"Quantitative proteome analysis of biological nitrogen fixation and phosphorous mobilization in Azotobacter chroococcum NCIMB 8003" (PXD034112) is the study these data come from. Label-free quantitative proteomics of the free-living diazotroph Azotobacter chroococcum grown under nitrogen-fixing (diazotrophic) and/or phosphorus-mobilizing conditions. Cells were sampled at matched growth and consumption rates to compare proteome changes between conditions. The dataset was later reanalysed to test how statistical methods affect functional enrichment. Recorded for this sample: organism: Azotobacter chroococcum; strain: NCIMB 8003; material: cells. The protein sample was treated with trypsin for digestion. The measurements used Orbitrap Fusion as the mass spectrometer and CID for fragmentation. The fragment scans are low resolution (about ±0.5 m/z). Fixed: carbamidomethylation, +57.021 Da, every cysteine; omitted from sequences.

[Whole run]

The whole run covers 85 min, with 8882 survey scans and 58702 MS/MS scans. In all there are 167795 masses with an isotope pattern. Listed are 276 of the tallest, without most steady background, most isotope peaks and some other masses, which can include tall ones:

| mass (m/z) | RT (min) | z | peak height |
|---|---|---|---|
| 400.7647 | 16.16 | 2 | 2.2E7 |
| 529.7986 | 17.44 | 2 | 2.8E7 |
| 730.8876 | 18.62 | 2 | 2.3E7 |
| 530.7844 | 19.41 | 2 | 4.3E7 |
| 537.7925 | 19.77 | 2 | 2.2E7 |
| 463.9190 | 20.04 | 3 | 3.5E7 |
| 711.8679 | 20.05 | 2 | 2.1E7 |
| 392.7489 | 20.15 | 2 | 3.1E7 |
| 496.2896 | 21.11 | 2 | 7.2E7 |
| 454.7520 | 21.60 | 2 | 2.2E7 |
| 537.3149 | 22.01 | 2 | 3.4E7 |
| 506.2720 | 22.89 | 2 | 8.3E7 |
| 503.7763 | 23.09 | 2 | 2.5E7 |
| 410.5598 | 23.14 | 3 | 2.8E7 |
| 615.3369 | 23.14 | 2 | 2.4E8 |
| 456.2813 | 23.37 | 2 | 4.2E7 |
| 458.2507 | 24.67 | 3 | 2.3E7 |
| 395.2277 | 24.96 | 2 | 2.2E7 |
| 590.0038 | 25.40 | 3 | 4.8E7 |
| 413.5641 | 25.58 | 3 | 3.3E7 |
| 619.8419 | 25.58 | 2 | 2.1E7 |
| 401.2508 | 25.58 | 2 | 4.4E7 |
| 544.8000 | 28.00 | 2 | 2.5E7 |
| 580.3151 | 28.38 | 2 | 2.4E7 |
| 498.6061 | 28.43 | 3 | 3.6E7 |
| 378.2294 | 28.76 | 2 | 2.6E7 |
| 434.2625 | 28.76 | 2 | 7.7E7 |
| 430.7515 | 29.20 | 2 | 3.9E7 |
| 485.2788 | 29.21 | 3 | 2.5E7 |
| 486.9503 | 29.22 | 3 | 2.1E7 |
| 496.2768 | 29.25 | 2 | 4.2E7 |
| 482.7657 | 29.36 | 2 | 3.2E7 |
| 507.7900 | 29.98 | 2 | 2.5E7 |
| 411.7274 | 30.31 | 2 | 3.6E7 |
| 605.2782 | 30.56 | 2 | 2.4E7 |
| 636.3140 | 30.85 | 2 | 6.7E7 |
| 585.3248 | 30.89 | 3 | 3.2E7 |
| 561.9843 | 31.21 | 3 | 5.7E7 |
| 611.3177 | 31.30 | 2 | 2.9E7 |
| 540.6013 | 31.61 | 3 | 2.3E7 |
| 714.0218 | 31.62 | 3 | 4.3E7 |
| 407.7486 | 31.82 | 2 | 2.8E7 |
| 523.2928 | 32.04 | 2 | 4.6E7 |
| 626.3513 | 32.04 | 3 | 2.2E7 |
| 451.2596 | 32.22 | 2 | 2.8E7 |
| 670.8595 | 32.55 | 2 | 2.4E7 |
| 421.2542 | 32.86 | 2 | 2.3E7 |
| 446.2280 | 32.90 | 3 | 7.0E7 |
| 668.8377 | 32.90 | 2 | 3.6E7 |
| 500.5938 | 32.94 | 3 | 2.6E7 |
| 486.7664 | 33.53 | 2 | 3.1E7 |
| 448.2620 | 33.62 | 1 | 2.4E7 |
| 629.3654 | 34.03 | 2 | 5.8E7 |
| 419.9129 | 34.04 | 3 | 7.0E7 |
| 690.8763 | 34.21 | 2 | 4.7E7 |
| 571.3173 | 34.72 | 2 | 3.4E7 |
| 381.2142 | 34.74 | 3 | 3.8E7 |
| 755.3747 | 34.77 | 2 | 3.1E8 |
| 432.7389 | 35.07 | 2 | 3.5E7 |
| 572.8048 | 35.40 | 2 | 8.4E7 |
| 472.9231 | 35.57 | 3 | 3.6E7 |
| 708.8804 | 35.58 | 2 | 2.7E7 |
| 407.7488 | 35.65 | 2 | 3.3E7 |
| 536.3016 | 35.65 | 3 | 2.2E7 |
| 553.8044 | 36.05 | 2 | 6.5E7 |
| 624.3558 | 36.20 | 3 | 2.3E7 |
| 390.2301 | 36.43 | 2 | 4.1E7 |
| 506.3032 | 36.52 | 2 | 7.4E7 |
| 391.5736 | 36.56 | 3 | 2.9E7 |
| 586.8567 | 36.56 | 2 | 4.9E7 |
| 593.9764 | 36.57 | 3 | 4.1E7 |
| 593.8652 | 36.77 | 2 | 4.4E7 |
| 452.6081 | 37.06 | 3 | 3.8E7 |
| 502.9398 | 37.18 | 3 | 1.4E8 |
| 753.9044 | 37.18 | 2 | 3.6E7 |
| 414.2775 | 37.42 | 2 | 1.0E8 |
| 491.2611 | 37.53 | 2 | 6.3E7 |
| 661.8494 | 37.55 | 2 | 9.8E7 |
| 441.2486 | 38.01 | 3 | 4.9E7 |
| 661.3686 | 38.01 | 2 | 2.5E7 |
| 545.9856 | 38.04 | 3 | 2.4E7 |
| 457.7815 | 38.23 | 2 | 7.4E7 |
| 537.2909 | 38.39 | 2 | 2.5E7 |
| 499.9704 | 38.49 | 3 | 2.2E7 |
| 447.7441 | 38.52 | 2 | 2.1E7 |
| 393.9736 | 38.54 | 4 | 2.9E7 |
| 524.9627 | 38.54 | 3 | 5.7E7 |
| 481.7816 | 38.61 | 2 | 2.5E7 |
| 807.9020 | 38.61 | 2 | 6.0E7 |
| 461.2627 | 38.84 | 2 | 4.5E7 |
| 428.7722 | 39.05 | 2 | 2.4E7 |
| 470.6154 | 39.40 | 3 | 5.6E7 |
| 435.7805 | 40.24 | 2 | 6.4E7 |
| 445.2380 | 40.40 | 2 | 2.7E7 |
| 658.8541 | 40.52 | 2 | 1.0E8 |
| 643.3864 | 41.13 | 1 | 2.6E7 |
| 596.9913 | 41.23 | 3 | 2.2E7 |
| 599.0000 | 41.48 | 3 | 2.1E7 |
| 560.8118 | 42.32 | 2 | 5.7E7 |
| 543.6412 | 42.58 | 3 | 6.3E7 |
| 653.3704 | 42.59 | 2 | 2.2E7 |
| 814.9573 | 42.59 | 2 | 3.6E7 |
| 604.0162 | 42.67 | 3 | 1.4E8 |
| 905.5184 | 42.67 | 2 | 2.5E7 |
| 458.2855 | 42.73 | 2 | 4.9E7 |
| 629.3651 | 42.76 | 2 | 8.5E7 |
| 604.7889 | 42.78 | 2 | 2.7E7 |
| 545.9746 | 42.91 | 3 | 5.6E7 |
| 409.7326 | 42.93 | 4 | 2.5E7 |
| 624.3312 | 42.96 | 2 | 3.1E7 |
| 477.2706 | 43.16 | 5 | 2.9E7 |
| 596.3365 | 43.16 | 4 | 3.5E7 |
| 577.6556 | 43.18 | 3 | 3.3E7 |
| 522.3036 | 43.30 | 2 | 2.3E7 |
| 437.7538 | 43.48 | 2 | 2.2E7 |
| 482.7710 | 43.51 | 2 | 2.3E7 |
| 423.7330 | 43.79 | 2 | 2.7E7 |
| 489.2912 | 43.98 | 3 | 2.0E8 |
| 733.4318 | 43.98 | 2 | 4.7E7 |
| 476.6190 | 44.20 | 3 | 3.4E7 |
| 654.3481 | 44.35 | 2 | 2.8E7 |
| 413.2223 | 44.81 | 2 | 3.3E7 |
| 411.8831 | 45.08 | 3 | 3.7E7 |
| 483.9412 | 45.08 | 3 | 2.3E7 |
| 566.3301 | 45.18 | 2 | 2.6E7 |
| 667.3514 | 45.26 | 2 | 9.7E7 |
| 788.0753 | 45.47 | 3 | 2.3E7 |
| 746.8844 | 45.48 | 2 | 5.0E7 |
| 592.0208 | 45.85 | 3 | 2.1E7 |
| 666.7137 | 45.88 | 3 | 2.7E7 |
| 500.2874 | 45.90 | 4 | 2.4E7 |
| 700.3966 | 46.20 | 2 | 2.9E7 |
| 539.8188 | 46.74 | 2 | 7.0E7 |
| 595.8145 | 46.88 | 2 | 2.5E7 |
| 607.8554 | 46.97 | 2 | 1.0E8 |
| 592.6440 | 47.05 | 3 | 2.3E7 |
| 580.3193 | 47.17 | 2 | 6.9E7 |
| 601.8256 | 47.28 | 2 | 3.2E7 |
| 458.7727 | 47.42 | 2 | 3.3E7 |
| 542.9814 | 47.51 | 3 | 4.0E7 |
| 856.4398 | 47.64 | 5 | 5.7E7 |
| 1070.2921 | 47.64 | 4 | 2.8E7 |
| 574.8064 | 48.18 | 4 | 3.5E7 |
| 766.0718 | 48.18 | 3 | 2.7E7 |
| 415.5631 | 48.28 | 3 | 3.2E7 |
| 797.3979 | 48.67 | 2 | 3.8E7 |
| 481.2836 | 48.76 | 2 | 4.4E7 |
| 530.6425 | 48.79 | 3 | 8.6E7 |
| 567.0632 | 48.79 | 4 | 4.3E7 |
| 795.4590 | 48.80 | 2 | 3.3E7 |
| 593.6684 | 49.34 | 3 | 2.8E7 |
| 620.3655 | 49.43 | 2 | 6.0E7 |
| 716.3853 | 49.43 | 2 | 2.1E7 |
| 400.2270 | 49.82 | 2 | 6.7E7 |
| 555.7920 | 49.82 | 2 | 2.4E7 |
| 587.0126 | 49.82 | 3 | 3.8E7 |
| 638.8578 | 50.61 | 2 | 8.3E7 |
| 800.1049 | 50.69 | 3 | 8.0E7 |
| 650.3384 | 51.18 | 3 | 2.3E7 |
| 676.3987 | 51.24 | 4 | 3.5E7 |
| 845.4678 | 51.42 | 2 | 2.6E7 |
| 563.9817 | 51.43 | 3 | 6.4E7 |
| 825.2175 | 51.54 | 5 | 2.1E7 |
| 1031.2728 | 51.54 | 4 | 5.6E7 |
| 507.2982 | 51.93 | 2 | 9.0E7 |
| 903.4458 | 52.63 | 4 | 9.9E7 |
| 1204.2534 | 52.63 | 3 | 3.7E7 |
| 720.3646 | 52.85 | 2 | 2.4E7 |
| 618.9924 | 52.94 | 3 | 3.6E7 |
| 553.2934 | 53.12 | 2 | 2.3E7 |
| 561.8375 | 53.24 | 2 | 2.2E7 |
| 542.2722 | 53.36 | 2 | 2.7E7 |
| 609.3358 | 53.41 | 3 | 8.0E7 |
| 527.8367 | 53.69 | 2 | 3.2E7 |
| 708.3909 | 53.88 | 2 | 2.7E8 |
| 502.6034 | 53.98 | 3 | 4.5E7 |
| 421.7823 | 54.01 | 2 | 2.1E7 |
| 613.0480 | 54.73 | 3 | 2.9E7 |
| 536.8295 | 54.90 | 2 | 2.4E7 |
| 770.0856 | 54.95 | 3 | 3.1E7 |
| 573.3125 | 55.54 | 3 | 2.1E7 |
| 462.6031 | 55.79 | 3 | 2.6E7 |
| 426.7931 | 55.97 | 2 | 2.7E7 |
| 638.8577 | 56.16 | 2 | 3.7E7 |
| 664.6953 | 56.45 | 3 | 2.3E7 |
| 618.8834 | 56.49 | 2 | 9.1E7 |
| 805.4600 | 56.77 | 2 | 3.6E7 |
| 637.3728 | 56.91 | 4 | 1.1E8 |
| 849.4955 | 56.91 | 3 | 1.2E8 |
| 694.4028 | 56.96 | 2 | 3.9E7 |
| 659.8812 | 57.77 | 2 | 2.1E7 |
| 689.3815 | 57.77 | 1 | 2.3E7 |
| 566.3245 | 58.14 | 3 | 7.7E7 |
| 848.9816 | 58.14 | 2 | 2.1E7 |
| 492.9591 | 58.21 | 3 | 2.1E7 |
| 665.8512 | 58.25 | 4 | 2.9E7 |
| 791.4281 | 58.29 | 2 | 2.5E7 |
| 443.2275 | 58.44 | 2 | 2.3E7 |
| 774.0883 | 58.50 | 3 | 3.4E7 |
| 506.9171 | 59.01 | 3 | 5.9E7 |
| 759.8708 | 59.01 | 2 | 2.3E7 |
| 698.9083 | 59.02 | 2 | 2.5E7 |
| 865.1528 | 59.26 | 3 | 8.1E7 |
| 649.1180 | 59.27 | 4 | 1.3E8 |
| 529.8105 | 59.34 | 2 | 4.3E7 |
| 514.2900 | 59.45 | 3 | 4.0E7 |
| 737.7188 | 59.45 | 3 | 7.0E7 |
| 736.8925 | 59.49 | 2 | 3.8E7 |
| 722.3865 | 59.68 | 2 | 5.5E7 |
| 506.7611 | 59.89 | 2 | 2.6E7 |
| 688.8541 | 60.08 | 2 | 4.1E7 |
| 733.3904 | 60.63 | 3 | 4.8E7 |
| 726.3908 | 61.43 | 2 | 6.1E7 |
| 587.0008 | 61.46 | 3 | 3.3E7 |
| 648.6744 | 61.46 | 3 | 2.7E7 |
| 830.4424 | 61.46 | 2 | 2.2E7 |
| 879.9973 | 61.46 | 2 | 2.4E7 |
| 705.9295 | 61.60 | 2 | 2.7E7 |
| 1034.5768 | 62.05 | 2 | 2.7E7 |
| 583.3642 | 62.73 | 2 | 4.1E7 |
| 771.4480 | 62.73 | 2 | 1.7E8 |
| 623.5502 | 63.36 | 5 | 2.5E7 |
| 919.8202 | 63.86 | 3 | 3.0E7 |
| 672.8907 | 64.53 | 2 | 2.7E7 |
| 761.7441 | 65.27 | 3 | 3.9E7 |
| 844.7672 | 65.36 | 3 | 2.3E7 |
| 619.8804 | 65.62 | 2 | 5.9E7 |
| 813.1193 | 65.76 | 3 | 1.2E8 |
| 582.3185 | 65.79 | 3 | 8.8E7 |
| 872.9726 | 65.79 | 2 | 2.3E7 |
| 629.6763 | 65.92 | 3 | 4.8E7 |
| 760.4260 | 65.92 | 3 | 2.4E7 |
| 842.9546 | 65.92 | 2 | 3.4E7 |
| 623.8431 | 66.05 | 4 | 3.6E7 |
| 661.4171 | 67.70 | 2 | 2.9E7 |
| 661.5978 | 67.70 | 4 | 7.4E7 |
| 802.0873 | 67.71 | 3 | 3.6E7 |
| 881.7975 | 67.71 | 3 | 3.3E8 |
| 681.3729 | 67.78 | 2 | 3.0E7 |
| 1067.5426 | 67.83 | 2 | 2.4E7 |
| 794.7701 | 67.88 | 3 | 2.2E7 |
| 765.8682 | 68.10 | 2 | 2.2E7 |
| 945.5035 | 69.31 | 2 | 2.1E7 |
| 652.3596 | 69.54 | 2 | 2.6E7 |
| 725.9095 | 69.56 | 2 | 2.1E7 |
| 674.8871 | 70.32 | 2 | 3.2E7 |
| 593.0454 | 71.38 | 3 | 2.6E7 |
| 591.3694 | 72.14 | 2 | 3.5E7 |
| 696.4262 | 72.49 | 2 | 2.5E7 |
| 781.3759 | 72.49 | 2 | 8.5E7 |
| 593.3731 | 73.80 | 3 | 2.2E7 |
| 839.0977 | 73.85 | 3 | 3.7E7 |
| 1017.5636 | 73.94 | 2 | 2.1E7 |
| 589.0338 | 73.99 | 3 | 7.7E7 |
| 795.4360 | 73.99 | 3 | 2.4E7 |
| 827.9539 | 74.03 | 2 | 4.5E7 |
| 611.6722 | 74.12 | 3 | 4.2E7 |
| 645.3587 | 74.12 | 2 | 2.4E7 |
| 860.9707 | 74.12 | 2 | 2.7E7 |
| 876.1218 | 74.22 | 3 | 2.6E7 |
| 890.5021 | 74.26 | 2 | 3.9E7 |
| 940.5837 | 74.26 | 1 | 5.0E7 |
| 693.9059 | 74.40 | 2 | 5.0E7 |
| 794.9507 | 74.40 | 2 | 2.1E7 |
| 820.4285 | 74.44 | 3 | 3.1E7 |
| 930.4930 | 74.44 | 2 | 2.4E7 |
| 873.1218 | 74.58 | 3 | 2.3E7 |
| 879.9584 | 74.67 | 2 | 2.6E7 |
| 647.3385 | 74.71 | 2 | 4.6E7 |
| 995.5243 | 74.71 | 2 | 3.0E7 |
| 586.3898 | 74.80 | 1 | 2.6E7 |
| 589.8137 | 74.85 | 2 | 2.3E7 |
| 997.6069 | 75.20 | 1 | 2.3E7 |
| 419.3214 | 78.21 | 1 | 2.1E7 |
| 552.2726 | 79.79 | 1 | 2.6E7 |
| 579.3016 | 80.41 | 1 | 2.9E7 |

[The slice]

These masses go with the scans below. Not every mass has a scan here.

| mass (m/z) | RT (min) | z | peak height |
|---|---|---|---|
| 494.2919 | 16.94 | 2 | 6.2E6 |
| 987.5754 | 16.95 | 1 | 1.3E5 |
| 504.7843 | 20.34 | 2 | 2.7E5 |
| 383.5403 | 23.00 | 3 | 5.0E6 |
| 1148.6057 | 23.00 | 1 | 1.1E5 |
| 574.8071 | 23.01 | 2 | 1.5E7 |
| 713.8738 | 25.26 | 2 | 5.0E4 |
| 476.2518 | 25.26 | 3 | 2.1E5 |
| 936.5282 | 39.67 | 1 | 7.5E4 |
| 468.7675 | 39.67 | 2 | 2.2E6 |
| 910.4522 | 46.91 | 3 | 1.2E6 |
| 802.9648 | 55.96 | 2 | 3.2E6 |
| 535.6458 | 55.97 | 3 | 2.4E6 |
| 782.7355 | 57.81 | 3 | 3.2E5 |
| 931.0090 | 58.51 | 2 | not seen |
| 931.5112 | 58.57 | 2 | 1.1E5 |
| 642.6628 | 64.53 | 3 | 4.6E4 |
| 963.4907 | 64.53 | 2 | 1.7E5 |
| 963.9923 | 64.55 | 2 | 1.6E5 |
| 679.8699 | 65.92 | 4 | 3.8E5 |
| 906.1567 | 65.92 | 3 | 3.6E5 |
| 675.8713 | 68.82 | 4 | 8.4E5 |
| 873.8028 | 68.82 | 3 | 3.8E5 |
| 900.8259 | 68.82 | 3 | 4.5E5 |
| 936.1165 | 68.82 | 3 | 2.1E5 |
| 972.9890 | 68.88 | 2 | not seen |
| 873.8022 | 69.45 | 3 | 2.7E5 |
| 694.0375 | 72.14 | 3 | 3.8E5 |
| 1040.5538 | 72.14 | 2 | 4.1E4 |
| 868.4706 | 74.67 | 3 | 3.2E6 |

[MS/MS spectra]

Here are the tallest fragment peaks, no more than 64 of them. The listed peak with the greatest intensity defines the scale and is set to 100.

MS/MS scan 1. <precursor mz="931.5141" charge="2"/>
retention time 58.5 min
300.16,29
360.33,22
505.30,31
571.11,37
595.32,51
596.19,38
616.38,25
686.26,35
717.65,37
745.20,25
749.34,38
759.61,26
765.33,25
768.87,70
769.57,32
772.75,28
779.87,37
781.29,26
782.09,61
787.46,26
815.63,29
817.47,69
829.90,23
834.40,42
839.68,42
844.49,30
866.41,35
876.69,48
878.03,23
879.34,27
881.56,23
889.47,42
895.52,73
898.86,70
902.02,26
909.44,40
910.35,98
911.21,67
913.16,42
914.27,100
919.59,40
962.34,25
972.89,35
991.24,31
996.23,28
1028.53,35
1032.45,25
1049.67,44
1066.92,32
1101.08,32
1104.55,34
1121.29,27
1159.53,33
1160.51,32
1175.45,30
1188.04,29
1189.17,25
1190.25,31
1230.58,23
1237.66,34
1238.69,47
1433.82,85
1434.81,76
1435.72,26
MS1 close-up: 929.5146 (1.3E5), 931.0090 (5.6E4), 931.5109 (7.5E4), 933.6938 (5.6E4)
Matches: {"SPDKPVGSFLFAGPTGVGK at M+1": "95%"}
Peak identities: 360.33 -> y4; 686.26 -> y8; 1237.66 -> y13; 1433.82 -> y15; 717.65 -> y15 2+; 300.16 -> b3; 1028.53 -> b10; 1175.45 -> b11; 829.90 -> y17-H2O 2+ or b17 2+; 1434.81 -> y15 iso1

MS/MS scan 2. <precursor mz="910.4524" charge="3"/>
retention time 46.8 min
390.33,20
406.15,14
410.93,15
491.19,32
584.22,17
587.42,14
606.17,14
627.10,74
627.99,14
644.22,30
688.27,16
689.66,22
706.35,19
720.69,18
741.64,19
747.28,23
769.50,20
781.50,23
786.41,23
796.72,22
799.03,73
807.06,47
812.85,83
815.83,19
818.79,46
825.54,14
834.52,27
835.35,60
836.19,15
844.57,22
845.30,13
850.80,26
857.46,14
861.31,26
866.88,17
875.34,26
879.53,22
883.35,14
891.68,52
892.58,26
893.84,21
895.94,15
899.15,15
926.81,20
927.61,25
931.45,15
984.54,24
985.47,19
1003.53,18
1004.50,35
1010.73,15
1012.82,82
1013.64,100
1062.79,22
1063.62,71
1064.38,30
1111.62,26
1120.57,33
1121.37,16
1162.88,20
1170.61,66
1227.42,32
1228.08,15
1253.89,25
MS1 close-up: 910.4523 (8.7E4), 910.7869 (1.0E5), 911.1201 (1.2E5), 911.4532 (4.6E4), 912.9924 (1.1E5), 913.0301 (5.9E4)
Matches: {"YLLTNTGNANAGTGEPGLQAAAHTCAR": "99%"}
Peak identities: 406.15 -> y3; 644.22 -> y5; 786.41 -> y7; 857.46 -> y8; 627.10 -> y12 2+; 799.03 -> y16 2+; 834.52 -> y17 2+; 891.68 -> y18 2+; 926.81 -> y19 2+; 1012.82 -> y21 2+; 747.28 -> y23 3+; 1170.61 -> y24 2+; 1227.42 -> y25 2+; 818.79 -> y25 3+; 390.33 -> b3; 491.19 -> b4; 706.35 -> b6; 1162.88 -> b24 2+; 587.42 -> b5-H2O; 688.27 -> b6-H2O; 931.45 -> b9-NH3

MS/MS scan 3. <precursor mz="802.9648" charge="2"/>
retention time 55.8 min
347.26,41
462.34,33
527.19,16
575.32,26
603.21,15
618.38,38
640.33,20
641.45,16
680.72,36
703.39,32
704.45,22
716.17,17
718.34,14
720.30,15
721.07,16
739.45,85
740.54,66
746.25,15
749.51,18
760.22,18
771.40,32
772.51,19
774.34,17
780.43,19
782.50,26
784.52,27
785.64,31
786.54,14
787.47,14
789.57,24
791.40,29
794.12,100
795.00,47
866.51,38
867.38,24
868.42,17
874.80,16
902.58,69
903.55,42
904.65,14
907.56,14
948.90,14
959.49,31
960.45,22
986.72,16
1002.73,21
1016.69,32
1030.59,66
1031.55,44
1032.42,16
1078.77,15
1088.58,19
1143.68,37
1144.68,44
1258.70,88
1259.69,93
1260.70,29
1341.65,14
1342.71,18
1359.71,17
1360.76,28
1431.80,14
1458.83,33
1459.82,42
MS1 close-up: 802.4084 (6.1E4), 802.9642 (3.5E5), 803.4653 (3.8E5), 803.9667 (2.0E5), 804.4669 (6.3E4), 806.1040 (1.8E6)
Matches: {"AVAERIVYGALDTVK": "99%"}
Peak identities: 347.26 -> y3; 462.34 -> y4; 575.32 -> y5; 703.39 -> y7; 866.51 -> y8; 1078.77 -> y10; 527.19 -> b5; 640.33 -> b6; 739.45 -> b7; 902.58 -> b8; 959.49 -> b9; 1030.59 -> b10; 1143.68 -> b11; 1258.70 -> b12; 1359.71 -> b13; 1458.83 -> b14; 1341.65 -> b13-H2O; 1342.71 -> b13-NH3; 794.12 -> precursor-H2O 2+; 867.38 -> y8 iso1; 903.55 -> b8 iso1; 960.45 -> b9 iso1; 1031.55 -> b10 iso1

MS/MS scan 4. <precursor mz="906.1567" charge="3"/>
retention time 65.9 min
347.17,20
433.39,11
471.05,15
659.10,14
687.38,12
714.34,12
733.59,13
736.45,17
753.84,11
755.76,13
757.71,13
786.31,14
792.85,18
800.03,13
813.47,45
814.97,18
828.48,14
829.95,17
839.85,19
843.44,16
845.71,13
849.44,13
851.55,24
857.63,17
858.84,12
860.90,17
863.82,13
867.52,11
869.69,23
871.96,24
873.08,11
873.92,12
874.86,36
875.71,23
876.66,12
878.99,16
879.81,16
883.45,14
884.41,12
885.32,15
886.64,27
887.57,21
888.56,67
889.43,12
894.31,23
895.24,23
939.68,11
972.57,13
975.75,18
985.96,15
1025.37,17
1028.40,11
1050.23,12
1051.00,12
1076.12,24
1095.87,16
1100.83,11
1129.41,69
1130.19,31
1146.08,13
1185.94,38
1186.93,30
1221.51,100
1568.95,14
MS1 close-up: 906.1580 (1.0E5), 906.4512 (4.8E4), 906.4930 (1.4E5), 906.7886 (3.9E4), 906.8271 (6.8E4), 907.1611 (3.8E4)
Matches: {"FQAIGTEEVIDVRPADLLKPEM(ox)TK": "90%"}
Peak identities: 757.71 -> y13 2+; 985.96 -> y17 2+; 1050.23 -> y18 2+; 1100.83 -> y19 2+; 1129.41 -> y20 2+; 1185.94 -> y21 2+; 1221.51 -> y22 2+; 347.17 -> b3; 975.75 -> y8 or b9

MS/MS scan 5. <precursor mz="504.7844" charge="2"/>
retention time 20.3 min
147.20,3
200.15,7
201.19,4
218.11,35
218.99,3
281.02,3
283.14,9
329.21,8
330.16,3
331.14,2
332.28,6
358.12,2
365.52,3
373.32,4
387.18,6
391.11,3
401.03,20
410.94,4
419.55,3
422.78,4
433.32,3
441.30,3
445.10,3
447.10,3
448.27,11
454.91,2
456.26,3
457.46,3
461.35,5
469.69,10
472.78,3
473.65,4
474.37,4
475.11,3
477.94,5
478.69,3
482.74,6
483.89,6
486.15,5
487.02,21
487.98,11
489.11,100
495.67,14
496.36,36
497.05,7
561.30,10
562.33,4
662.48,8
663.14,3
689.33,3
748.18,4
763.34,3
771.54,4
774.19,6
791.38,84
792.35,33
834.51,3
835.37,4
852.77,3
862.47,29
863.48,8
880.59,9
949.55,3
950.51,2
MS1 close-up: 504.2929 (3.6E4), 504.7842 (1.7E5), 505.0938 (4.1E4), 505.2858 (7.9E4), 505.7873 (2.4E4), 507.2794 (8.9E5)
Matches: {"RYLQTEAK": "95%"}
Peak identities: 147.20 -> y1; 218.11 -> y2; 448.27 -> y4; 689.33 -> y6; 433.32 -> b3; 561.30 -> b4; 662.48 -> b5; 791.38 -> b6; 862.47 -> b7; 200.15 -> y2-H2O; 329.21 -> y3-H2O; 495.67 -> precursor-H2O 2+; 562.33 -> b4 iso1; 792.35 -> b6 iso1; 863.48 -> b7 iso1

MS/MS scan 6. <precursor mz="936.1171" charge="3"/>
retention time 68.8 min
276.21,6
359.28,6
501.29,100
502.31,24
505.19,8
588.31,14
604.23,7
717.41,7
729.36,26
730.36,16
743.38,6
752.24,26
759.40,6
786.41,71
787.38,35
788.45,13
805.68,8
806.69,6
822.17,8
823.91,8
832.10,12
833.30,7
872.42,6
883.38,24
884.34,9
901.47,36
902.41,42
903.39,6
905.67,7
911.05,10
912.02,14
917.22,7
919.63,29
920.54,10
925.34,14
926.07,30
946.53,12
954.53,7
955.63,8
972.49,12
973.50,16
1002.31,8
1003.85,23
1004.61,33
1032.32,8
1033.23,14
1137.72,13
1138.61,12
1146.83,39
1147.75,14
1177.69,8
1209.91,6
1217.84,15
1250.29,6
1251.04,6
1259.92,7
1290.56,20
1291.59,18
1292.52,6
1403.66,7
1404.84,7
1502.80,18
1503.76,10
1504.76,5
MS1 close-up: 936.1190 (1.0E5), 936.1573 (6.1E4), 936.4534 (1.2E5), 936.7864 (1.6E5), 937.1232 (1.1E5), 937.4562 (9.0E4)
Matches: {"SWRESAGEVSSNIVWDYGHCTIPR": "90%"}
Peak identities: 717.41 -> b6; 359.28 -> b6 2+; 1002.31 -> b9; 1290.56 -> b12; 1502.80 -> b14; 752.24 -> b14 2+; 902.41 -> b16 2+; 1291.59 -> b12 iso1; 1503.76 -> b14 iso1

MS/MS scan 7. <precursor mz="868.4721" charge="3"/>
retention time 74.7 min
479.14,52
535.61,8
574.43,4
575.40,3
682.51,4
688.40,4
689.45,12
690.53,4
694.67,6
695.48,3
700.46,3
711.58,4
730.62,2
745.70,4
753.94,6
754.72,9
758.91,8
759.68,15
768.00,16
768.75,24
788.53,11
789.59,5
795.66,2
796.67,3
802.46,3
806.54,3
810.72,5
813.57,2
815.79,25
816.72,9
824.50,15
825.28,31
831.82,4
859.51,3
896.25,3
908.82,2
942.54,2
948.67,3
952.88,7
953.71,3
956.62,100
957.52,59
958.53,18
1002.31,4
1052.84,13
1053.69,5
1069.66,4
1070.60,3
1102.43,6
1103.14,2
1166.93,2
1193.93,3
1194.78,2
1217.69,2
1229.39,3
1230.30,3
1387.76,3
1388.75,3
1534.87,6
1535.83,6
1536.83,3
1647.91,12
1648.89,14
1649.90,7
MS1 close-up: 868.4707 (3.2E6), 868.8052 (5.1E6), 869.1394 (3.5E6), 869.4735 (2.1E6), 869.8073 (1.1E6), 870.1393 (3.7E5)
Matches: {"LGTEVTVLEAMDKFLPAVDEQVAK": "99%"}
Peak identities: 574.43 -> y5; 689.45 -> y6; 788.53 -> y7; 859.51 -> y8; 956.62 -> y9; 479.14 -> y9 2+; 1069.66 -> y10; 730.62 -> y13 2+; 896.25 -> y16 2+; 1002.31 -> y18 2+; 1052.84 -> y19 2+; 1166.93 -> y21 2+; 700.46 -> b7; 813.57 -> b8; 942.54 -> b9; 1387.76 -> b13; 694.67 -> b13 2+; 1534.87 -> b14; 768.00 -> b14 2+; 1647.91 -> b15; 824.50 -> b15 2+; 1193.93 -> b22 2+; 1229.39 -> b23 2+; 682.51 -> b7-H2O; 758.91 -> b14-H2O 2+; 759.68 -> b14-NH3 2+; 815.79 -> b15-H2O 2+; 690.53 -> y6 iso1; 789.59 -> y7 iso1; 957.52 -> y9 iso1; 1070.60 -> y10 iso1; 1388.75 -> b13 iso1; 1535.83 -> b14 iso1; 1648.89 -> b15 iso1

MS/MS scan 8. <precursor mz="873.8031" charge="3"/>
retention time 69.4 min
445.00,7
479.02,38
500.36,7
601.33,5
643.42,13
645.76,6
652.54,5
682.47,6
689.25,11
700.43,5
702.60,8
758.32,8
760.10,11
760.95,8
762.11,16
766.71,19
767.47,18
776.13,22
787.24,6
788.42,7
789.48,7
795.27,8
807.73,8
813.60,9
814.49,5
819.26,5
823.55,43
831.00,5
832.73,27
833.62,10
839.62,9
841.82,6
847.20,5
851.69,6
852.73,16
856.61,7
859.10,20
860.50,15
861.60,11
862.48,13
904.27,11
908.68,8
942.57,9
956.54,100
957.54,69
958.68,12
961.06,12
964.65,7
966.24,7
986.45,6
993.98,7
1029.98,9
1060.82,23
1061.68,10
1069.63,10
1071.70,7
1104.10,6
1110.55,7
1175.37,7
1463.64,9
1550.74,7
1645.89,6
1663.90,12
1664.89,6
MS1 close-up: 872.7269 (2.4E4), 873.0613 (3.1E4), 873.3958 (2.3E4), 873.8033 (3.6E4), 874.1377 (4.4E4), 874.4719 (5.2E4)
Against scan 7, the neutral mass is about 15.99 Da heavier. Shared peaks include that scan's b7, b8, b9, y6, y7, y9, y9 2+ and y10. Moved by the same mass, divided by the ion's charge: scan 7's b13 2+ to 702.60, b14 to 1550.74, b14 2+ to 776.13, b15 to 1663.90, b15 2+ to 832.73.
Matches: {"LGTEVTVLEAM(ox)DKFLPAVDEQVAK": "99%"}
Peak identities: 689.25 -> y6; 788.42 -> y7; 956.54 -> y9; 479.02 -> y9 2+; 1069.63 -> y10; 839.62 -> y15 2+; 904.27 -> y16 2+; 1060.82 -> y19 2+; 500.36 -> b5; 601.33 -> b6; 700.43 -> b7; 813.60 -> b8; 942.57 -> b9; 702.60 -> b13 2+; 1550.74 -> b14; 776.13 -> b14 2+; 1663.90 -> b15; 832.73 -> b15 2+; 966.24 -> b18 2+; 682.47 -> b7-H2O; 1645.89 -> b15-H2O; 823.55 -> b15-H2O 2+; 814.49 -> b8 iso1; 957.54 -> y9 iso1; 1664.89 -> b15 iso1

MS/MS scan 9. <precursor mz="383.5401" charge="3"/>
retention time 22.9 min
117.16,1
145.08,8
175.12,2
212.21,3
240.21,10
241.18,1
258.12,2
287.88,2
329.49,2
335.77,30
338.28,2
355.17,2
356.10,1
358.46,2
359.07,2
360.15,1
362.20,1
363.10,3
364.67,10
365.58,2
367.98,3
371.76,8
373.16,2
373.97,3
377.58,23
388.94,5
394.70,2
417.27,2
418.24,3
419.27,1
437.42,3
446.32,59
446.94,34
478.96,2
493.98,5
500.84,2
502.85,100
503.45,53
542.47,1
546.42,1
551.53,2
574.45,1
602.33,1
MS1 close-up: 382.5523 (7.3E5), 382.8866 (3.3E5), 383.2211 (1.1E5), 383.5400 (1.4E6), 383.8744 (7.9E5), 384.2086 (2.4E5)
Matches: {"GSLDTTGVKDR": "99%"}
Peak identities: 418.24 -> y3; 388.94 -> y7 2+; 446.32 -> y8 2+; 502.85 -> y9 2+; 335.77 -> y9 3+; 364.67 -> y10 3+; 145.08 -> b2; 373.16 -> b4; 437.42 -> y8-H2O 2+; 240.21 -> b3-H2O; 377.58 -> precursor-H2O 3+

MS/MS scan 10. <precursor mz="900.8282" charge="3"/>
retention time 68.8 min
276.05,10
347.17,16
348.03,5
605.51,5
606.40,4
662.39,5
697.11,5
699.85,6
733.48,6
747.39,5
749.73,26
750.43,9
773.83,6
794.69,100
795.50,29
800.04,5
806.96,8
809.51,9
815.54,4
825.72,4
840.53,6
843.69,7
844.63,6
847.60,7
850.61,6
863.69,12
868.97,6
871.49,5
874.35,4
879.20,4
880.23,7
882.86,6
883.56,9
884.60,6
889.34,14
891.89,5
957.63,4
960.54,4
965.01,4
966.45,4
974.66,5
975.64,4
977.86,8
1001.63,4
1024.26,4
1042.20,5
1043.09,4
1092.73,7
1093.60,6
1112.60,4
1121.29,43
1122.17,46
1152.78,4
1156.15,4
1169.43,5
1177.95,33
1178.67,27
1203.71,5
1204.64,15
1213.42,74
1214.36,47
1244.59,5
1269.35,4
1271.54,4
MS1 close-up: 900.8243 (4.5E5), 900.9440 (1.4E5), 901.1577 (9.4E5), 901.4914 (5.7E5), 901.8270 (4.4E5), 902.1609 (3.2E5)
Compared with scan 4, this peptide measures about 15.99 Da lighter. Recurring here: scan 4's b3. Shifted by that mass, divided by the ion's charge: scan 4's y13 2+ to 749.73, y18 2+ to 1042.20, y19 2+ to 1092.73, y20 2+ to 1121.29, y21 2+ to 1177.95.
Matches: {"FQAIGTEEVIDVRPADLLKPEMTK": "99%"}
Peak identities: 733.48 -> y6; 699.85 -> y12 2+; 749.73 -> y13 2+; 806.96 -> y14 2+; 863.69 -> y15 2+; 1042.20 -> y18 2+; 1092.73 -> y19 2+; 1121.29 -> y20 2+; 1177.95 -> y21 2+; 1213.42 -> y22 2+; 809.51 -> y22 3+; 276.05 -> b2; 347.17 -> b3; 747.39 -> b7; 1203.71 -> b11; 871.49 -> b16 2+; 1204.64 -> y22-NH3 2+ or y22-H2O 2+

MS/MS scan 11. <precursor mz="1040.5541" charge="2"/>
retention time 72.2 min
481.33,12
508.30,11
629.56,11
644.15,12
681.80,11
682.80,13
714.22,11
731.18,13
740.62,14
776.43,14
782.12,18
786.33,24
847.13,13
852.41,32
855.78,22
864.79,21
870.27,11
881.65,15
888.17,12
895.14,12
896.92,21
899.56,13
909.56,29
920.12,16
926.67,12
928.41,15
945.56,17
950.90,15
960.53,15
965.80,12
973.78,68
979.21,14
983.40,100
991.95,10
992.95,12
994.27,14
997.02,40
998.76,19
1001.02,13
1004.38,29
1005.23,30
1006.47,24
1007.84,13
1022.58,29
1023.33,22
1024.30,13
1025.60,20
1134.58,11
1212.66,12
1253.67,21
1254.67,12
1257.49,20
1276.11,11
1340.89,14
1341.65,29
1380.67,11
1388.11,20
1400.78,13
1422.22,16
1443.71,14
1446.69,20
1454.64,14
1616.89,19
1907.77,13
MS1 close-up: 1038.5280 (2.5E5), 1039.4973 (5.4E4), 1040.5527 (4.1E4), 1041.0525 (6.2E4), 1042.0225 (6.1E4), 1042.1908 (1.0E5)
Matches: {"DGKYYLSPEQAQAILDLR": "99%"}
Peak identities: 629.56 -> y5; 899.56 -> y8; 1253.67 -> y11; 1340.89 -> y12; 1616.89 -> y14; 983.40 -> y17 2+; 1380.67 -> b12; 881.65 -> y15-H2O 2+ or y8-H2O; 1254.67 -> y11 iso1

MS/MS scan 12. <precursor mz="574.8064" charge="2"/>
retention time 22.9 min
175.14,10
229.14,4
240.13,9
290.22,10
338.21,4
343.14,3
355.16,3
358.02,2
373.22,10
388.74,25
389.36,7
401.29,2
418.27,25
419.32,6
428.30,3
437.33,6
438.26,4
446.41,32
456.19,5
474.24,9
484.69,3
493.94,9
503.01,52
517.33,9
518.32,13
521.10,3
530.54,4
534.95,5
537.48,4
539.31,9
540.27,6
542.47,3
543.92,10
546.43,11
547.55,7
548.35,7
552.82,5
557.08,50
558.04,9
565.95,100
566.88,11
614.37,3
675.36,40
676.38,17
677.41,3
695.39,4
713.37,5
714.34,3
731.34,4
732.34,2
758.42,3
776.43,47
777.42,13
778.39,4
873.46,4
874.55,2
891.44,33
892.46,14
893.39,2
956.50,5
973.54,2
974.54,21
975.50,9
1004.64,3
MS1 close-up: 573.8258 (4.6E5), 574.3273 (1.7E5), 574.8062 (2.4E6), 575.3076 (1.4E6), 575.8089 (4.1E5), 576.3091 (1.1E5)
The same neutral mass as scan 9, at another charge and at about the same time. The peaks in common include that scan's b4, y3, y7 2+, y8 2+ and y9 2+.
Matches: {"GSLDTTGVKDR": "99%"}
Peak identities: 175.14 -> y1; 290.22 -> y2; 418.27 -> y3; 517.33 -> y4; 675.36 -> y6; 338.21 -> y6 2+; 776.43 -> y7; 388.74 -> y7 2+; 891.44 -> y8; 446.41 -> y8 2+; 1004.64 -> y9; 503.01 -> y9 2+; 546.43 -> y10 2+; 373.22 -> b4; 474.24 -> b5; 731.34 -> b8; 974.54 -> b10; 401.29 -> y3-NH3; 758.42 -> y7-H2O; 873.46 -> y8-H2O; 493.94 -> y9-H2O 2+; 240.13 -> b3-H2O; 355.16 -> b4-H2O; 456.19 -> b5-H2O; 614.37 -> b7-H2O; 713.37 -> b8-H2O; 956.50 -> b10-H2O; 565.95 -> precursor-H2O 2+; 419.32 -> y3 iso1; 676.38 -> y6 iso1; 714.34 -> b8-H2O iso1; 732.34 -> b8 iso1; 777.42 -> y7 iso1; 874.55 -> y8-H2O iso1; 892.46 -> y8 iso1; 975.50 -> b10 iso1

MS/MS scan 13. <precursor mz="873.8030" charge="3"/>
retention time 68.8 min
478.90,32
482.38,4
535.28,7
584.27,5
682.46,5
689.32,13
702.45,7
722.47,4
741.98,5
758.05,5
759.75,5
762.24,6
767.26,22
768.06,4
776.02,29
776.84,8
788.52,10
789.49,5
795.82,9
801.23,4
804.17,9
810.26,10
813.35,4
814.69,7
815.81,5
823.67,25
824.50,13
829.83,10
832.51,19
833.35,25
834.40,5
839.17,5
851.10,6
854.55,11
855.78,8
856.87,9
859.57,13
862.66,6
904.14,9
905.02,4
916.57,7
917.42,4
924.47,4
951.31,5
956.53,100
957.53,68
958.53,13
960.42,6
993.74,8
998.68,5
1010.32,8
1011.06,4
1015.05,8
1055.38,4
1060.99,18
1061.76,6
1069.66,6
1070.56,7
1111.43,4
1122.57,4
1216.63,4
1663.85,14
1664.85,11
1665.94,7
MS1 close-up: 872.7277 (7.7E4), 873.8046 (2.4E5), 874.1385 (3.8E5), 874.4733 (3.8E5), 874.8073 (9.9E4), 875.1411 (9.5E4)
Same precursor as scan 8. Recurring here: that scan's b15 2+, y6, y7, y9, y9 2+, y10, y16 2+ and y19 2+.
Matches: {"LGTEVTVLEAM(ox)DKFLPAVDEQVAK": "99%"}
Peak identities: 689.32 -> y6; 788.52 -> y7; 859.57 -> y8; 956.53 -> y9; 478.90 -> y9 2+; 1069.66 -> y10; 535.28 -> y10 2+; 804.17 -> y14 2+; 904.14 -> y16 2+; 960.42 -> y17 2+; 1010.32 -> y18 2+; 1060.99 -> y19 2+; 813.35 -> b8; 702.45 -> b13 2+; 776.02 -> b14 2+; 1663.85 -> b15; 832.51 -> b15 2+; 916.57 -> b17 2+; 482.38 -> b5-H2O; 682.46 -> b7-H2O; 924.47 -> b9-H2O; 823.67 -> b15-H2O 2+; 767.26 -> b14-H2O 2+ or b14-NH3 2+; 789.49 -> y7 iso1; 957.53 -> y9 iso1; 1664.85 -> b15 iso1

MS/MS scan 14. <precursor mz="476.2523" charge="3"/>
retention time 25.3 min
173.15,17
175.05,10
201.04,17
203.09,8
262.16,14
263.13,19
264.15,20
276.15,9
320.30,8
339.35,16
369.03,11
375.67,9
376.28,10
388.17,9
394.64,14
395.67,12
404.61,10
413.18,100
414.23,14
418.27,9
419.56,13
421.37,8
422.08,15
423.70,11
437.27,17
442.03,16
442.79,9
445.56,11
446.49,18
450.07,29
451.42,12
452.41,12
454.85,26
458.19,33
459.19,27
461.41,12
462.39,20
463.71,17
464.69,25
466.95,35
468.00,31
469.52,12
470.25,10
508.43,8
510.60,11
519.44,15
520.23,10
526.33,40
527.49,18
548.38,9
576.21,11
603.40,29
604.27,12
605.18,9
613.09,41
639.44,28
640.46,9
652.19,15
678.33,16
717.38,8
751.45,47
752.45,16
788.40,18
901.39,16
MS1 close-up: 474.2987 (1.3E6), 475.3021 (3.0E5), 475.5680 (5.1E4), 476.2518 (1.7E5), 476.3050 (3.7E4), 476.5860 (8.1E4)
Matches: {"AMERDGQLIHTR": "99%"}
Peak identities: 276.15 -> y2; 413.18 -> y3; 526.33 -> y4; 639.44 -> y5; 548.38 -> y9 2+; 613.09 -> y10 2+; 678.33 -> y11 2+; 203.09 -> b2; 788.40 -> b7; 394.64 -> b7 2+; 901.39 -> b8; 451.42 -> b8 2+; 175.05 -> y1 or a2; 414.23 -> y3 iso1; 527.49 -> y4 iso1; 640.46 -> y5 iso1

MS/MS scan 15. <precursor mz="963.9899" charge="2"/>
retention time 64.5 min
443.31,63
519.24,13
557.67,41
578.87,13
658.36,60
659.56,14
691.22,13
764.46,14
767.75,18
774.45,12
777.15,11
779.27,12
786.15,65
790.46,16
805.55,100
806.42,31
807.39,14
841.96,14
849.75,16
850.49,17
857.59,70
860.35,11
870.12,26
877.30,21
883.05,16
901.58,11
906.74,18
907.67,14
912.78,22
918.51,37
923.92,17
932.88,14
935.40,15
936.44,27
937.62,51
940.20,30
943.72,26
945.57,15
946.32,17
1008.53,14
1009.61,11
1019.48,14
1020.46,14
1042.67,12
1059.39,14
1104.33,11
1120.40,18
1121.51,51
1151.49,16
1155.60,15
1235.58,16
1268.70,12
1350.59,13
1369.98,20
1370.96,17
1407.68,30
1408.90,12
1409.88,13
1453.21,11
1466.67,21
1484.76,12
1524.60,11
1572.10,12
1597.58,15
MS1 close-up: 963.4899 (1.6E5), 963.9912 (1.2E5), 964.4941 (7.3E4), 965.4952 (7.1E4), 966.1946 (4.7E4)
Matches: {"LIEYGDTDTLFTNPAQK at M+1": "99%"}
Peak identities: 443.31 -> y4; 658.36 -> y6; 805.55 -> y7; 918.51 -> y8; 1019.48 -> y9; 1235.58 -> y11; 1350.59 -> y12; 1407.68 -> y13; 786.15 -> y14 2+; 850.49 -> y15 2+; 519.24 -> b4; 691.22 -> b6; 1008.53 -> b9; 1121.51 -> b10; 1268.70 -> b11; 774.45 -> b7-H2O; 1466.67 -> b13-NH3; 764.46 -> a7; 659.56 -> y6 iso1; 806.42 -> y7 iso1

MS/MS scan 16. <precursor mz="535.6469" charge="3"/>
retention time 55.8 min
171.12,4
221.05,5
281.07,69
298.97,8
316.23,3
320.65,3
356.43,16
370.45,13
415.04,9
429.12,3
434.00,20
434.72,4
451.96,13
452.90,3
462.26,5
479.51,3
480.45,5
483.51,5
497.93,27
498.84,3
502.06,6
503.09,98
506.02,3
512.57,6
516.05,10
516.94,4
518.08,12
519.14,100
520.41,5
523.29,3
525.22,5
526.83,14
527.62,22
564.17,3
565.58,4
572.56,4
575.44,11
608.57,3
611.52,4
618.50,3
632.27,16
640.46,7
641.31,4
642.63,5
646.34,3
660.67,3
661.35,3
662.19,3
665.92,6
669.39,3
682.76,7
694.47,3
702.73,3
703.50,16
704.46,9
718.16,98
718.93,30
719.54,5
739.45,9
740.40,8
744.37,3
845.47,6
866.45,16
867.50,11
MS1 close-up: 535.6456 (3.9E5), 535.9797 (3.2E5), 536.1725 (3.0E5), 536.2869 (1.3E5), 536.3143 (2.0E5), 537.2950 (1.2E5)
The same neutral mass as scan 3, at another charge and at about the same time. Recurring here: that scan's b6, b7, y4, y5, y7 and y8.
Matches: {"AVAERIVYGALDTVK": "99%"}
Peak identities: 462.26 -> y4; 575.44 -> y5; 646.34 -> y6; 703.50 -> y7; 866.45 -> y8; 434.00 -> y8 2+; 483.51 -> y9 2+; 718.16 -> y13 2+; 171.12 -> b2; 640.46 -> b6; 739.45 -> b7; 370.45 -> b7 2+; 451.96 -> b8 2+; 480.45 -> b9 2+; 516.05 -> b10 2+; 572.56 -> b11 2+; 641.31 -> b6 iso1; 704.46 -> y7 iso1; 867.50 -> y8 iso1

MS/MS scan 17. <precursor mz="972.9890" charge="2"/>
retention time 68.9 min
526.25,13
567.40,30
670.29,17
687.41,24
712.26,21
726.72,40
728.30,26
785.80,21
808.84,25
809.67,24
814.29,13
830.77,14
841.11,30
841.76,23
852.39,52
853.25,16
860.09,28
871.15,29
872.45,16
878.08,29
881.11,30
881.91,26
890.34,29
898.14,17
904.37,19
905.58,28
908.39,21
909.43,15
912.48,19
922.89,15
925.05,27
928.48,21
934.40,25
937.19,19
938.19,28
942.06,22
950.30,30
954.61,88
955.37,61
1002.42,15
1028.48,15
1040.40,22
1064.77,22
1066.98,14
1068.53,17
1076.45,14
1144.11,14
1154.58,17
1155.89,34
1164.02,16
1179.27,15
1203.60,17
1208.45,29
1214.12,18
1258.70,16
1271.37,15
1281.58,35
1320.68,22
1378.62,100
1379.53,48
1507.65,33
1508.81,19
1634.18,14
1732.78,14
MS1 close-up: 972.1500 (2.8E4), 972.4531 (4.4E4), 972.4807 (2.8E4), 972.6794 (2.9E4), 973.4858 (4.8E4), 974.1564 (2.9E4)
Matches: unknown

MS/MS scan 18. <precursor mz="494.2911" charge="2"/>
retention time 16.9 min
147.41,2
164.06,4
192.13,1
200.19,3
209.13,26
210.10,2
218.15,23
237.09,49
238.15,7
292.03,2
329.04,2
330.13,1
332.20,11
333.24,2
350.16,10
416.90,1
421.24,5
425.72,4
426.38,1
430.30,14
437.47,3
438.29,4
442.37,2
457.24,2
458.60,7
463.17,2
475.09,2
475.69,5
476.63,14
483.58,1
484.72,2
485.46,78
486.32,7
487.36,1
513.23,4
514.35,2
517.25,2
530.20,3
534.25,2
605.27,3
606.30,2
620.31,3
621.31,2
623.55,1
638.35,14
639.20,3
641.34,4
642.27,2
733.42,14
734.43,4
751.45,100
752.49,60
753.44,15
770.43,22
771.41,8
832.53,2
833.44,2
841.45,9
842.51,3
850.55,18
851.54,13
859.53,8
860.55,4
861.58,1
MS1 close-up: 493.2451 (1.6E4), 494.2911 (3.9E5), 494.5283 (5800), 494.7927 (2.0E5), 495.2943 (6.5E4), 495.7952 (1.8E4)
Matches: {"HVIYKEAK": "99%"}
Peak identities: 218.15 -> y2; 638.35 -> y5; 751.45 -> y6; 850.55 -> y7; 425.72 -> y7 2+; 237.09 -> b2; 350.16 -> b3; 513.23 -> b4; 641.34 -> b5; 770.43 -> b6; 841.45 -> b7; 200.19 -> y2-H2O; 457.24 -> y4-H2O; 620.31 -> y5-H2O; 733.42 -> y6-H2O; 332.20 -> b3-H2O; 209.13 -> a2; 485.46 -> precursor-H2O 2+; 639.20 -> y5 iso1; 642.27 -> b5 iso1; 752.49 -> y6 iso1; 771.41 -> b6 iso1; 842.51 -> b7 iso1

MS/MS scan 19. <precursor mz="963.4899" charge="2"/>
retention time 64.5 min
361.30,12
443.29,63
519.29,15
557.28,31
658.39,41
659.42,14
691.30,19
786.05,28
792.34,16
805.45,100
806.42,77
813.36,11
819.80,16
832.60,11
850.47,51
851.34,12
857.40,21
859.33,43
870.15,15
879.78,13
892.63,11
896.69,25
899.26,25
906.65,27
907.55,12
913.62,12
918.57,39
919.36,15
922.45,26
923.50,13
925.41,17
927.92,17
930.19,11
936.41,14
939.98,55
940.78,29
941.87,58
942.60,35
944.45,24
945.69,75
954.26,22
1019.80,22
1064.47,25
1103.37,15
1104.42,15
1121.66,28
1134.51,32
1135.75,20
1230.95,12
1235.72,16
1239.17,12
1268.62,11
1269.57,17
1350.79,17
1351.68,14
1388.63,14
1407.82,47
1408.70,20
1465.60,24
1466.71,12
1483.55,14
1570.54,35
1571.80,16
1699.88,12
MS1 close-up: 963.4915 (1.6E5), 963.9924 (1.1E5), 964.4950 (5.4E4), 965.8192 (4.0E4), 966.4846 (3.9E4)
Matches: {"LIEYGDTDTLFTNPAQK": "99%"}
Peak identities: 443.29 -> y4; 557.28 -> y5; 658.39 -> y6; 805.45 -> y7; 918.57 -> y8; 1019.80 -> y9; 1134.51 -> y10; 1235.72 -> y11; 1350.79 -> y12; 1407.82 -> y13; 1570.54 -> y14; 786.05 -> y14 2+; 1699.88 -> y15; 850.47 -> y15 2+; 519.29 -> b4; 691.30 -> b6; 792.34 -> b7; 1121.66 -> b10; 1268.62 -> b11; 1483.55 -> b13; 1465.60 -> b13-H2O; 659.42 -> y6 iso1; 1408.70 -> y13 iso1

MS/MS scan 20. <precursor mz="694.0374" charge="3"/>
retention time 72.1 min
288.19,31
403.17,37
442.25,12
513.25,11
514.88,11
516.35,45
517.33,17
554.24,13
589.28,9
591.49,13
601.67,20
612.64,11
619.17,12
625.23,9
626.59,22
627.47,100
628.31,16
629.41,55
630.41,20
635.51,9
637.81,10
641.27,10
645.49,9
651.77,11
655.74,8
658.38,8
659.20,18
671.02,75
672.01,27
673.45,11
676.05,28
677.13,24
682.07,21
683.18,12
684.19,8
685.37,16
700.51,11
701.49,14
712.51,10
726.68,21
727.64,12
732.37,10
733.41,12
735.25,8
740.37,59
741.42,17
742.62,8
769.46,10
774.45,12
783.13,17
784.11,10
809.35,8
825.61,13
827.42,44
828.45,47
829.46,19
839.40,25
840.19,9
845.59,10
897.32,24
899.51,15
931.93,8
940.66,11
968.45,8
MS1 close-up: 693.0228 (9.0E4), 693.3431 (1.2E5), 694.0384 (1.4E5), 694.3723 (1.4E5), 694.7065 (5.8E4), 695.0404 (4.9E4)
Matches: {"DGKYYLSPEQAQAILDLR": "99%"}
Peak identities: 288.19 -> y2; 403.17 -> y3; 516.35 -> y4; 629.41 -> y5; 700.51 -> y6; 828.45 -> y7; 899.51 -> y8; 627.47 -> y11 2+; 671.02 -> y12 2+; 740.37 -> b6; 827.42 -> b7; 591.49 -> b10 2+; 783.13 -> b14 2+; 839.40 -> b15 2+; 809.35 -> b7-H2O or y14 2+; 517.33 -> y4 iso1; 630.41 -> y5 iso1; 741.42 -> b6 iso1; 829.46 -> y7 iso1

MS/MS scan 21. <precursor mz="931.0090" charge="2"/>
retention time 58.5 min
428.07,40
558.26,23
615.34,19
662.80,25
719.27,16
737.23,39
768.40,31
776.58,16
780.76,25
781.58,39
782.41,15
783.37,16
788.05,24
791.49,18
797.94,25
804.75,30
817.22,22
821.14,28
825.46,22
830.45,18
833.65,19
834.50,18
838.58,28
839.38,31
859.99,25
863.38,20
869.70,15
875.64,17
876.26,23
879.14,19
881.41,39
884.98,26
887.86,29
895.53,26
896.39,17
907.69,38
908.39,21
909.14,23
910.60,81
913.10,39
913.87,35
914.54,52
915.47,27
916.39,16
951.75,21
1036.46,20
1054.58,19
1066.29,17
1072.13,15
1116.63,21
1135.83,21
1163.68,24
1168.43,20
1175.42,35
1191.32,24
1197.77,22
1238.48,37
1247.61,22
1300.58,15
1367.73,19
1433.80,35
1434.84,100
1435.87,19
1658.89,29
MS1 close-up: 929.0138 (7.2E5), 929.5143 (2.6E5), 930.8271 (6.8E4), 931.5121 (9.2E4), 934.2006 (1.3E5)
Matches: {"SPDKPVGSFLFAGPTGVGK": "99%"}
Peak identities: 558.26 -> y6; 615.34 -> y7; 1433.80 -> y15; 781.58 -> y16 2+; 839.38 -> y17 2+; 428.07 -> b4; 768.40 -> b8; 915.47 -> b9; 1658.89 -> y17-H2O; 916.39 -> b9 iso1

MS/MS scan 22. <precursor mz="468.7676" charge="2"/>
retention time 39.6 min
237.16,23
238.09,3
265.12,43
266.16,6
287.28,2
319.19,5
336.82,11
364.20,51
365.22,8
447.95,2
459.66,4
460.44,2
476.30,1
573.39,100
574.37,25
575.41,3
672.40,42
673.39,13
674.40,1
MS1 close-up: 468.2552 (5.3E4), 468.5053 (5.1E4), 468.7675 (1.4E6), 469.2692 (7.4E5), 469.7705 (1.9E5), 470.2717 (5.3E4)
Matches: {"TYVPTSLR": "90%"}
Peak identities: 476.30 -> y4; 573.39 -> y5; 287.28 -> y5 2+; 672.40 -> y6; 336.82 -> y6 2+; 265.12 -> b2; 364.20 -> b3; 237.16 -> a2; 365.22 -> b3 iso1; 574.37 -> y5 iso1; 673.39 -> y6 iso1

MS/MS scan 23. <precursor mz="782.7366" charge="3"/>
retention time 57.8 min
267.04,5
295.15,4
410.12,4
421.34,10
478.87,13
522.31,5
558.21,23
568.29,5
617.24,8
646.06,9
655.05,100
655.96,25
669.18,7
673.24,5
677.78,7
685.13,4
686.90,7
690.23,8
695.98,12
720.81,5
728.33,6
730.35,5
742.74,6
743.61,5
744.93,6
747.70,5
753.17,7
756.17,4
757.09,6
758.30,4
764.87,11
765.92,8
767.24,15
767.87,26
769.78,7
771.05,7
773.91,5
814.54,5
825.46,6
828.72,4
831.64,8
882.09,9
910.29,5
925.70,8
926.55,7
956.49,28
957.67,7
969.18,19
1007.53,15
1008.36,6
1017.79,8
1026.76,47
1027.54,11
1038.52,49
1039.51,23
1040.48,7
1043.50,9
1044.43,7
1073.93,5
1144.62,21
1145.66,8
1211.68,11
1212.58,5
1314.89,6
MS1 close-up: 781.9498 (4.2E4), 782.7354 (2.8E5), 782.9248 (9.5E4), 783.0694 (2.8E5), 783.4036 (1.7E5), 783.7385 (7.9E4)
Matches: {"FFDSSTKPGAPPASPELLEEAR": "99%"}
Peak identities: 730.35 -> y6; 956.49 -> y8; 478.87 -> y8 2+; 1043.50 -> y9; 522.31 -> y9 2+; 1211.68 -> y11; 655.05 -> y12 2+; 690.23 -> y13 2+; 767.87 -> y15 2+; 831.64 -> y16 2+; 882.09 -> y17 2+; 925.70 -> y18 2+; 969.18 -> y19 2+; 1026.76 -> y20 2+; 295.15 -> b2; 410.12 -> b3; 910.29 -> b8; 1038.52 -> b10; 568.29 -> b11 2+; 695.98 -> b14 2+; 686.90 -> b14-H2O 2+; 617.24 -> y5 or b12 2+; 957.67 -> y8 iso1; 1039.51 -> b10 iso1; 1044.43 -> y9 iso1; 1212.58 -> y11 iso1

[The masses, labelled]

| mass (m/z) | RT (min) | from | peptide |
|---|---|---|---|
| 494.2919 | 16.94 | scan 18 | HVIYKEAK |
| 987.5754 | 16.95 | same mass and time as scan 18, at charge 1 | HVIYKEAK |
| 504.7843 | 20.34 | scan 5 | RYLQTEAK |
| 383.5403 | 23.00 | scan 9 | GSLDTTGVKDR |
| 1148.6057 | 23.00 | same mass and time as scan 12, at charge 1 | GSLDTTGVKDR |
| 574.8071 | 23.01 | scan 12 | GSLDTTGVKDR |
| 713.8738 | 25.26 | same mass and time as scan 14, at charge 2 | AMERDGQLIHTR |
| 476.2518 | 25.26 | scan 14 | AMERDGQLIHTR |
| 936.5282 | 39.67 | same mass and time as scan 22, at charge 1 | TYVPTSLR |
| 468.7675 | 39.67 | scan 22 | TYVPTSLR |
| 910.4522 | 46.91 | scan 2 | YLLTNTGNANAGTGEPGLQAAAHTCAR |
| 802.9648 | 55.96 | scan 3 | AVAERIVYGALDTVK |
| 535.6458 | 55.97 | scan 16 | AVAERIVYGALDTVK |
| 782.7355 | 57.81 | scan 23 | FFDSSTKPGAPPASPELLEEAR |
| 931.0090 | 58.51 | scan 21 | SPDKPVGSFLFAGPTGVGK |
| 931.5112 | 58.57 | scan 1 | SPDKPVGSFLFAGPTGVGK at M+1 |
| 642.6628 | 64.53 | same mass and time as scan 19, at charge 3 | LIEYGDTDTLFTNPAQK |
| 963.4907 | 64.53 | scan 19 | LIEYGDTDTLFTNPAQK |
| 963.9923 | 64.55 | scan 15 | LIEYGDTDTLFTNPAQK at M+1 |
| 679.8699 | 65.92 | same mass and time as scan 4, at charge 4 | FQAIGTEEVIDVRPADLLKPEM(ox)TK |
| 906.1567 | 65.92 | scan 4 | FQAIGTEEVIDVRPADLLKPEM(ox)TK |
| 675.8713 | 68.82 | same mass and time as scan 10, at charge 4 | FQAIGTEEVIDVRPADLLKPEMTK |
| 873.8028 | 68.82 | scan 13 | LGTEVTVLEAM(ox)DKFLPAVDEQVAK |
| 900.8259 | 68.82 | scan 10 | FQAIGTEEVIDVRPADLLKPEMTK |
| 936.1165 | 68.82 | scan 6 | SWRESAGEVSSNIVWDYGHCTIPR |
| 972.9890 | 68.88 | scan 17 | not assigned |
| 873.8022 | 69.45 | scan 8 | LGTEVTVLEAM(ox)DKFLPAVDEQVAK |
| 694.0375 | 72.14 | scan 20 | DGKYYLSPEQAQAILDLR |
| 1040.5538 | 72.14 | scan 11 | DGKYYLSPEQAQAILDLR |
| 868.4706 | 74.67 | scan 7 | LGTEVTVLEAMDKFLPAVDEQVAK |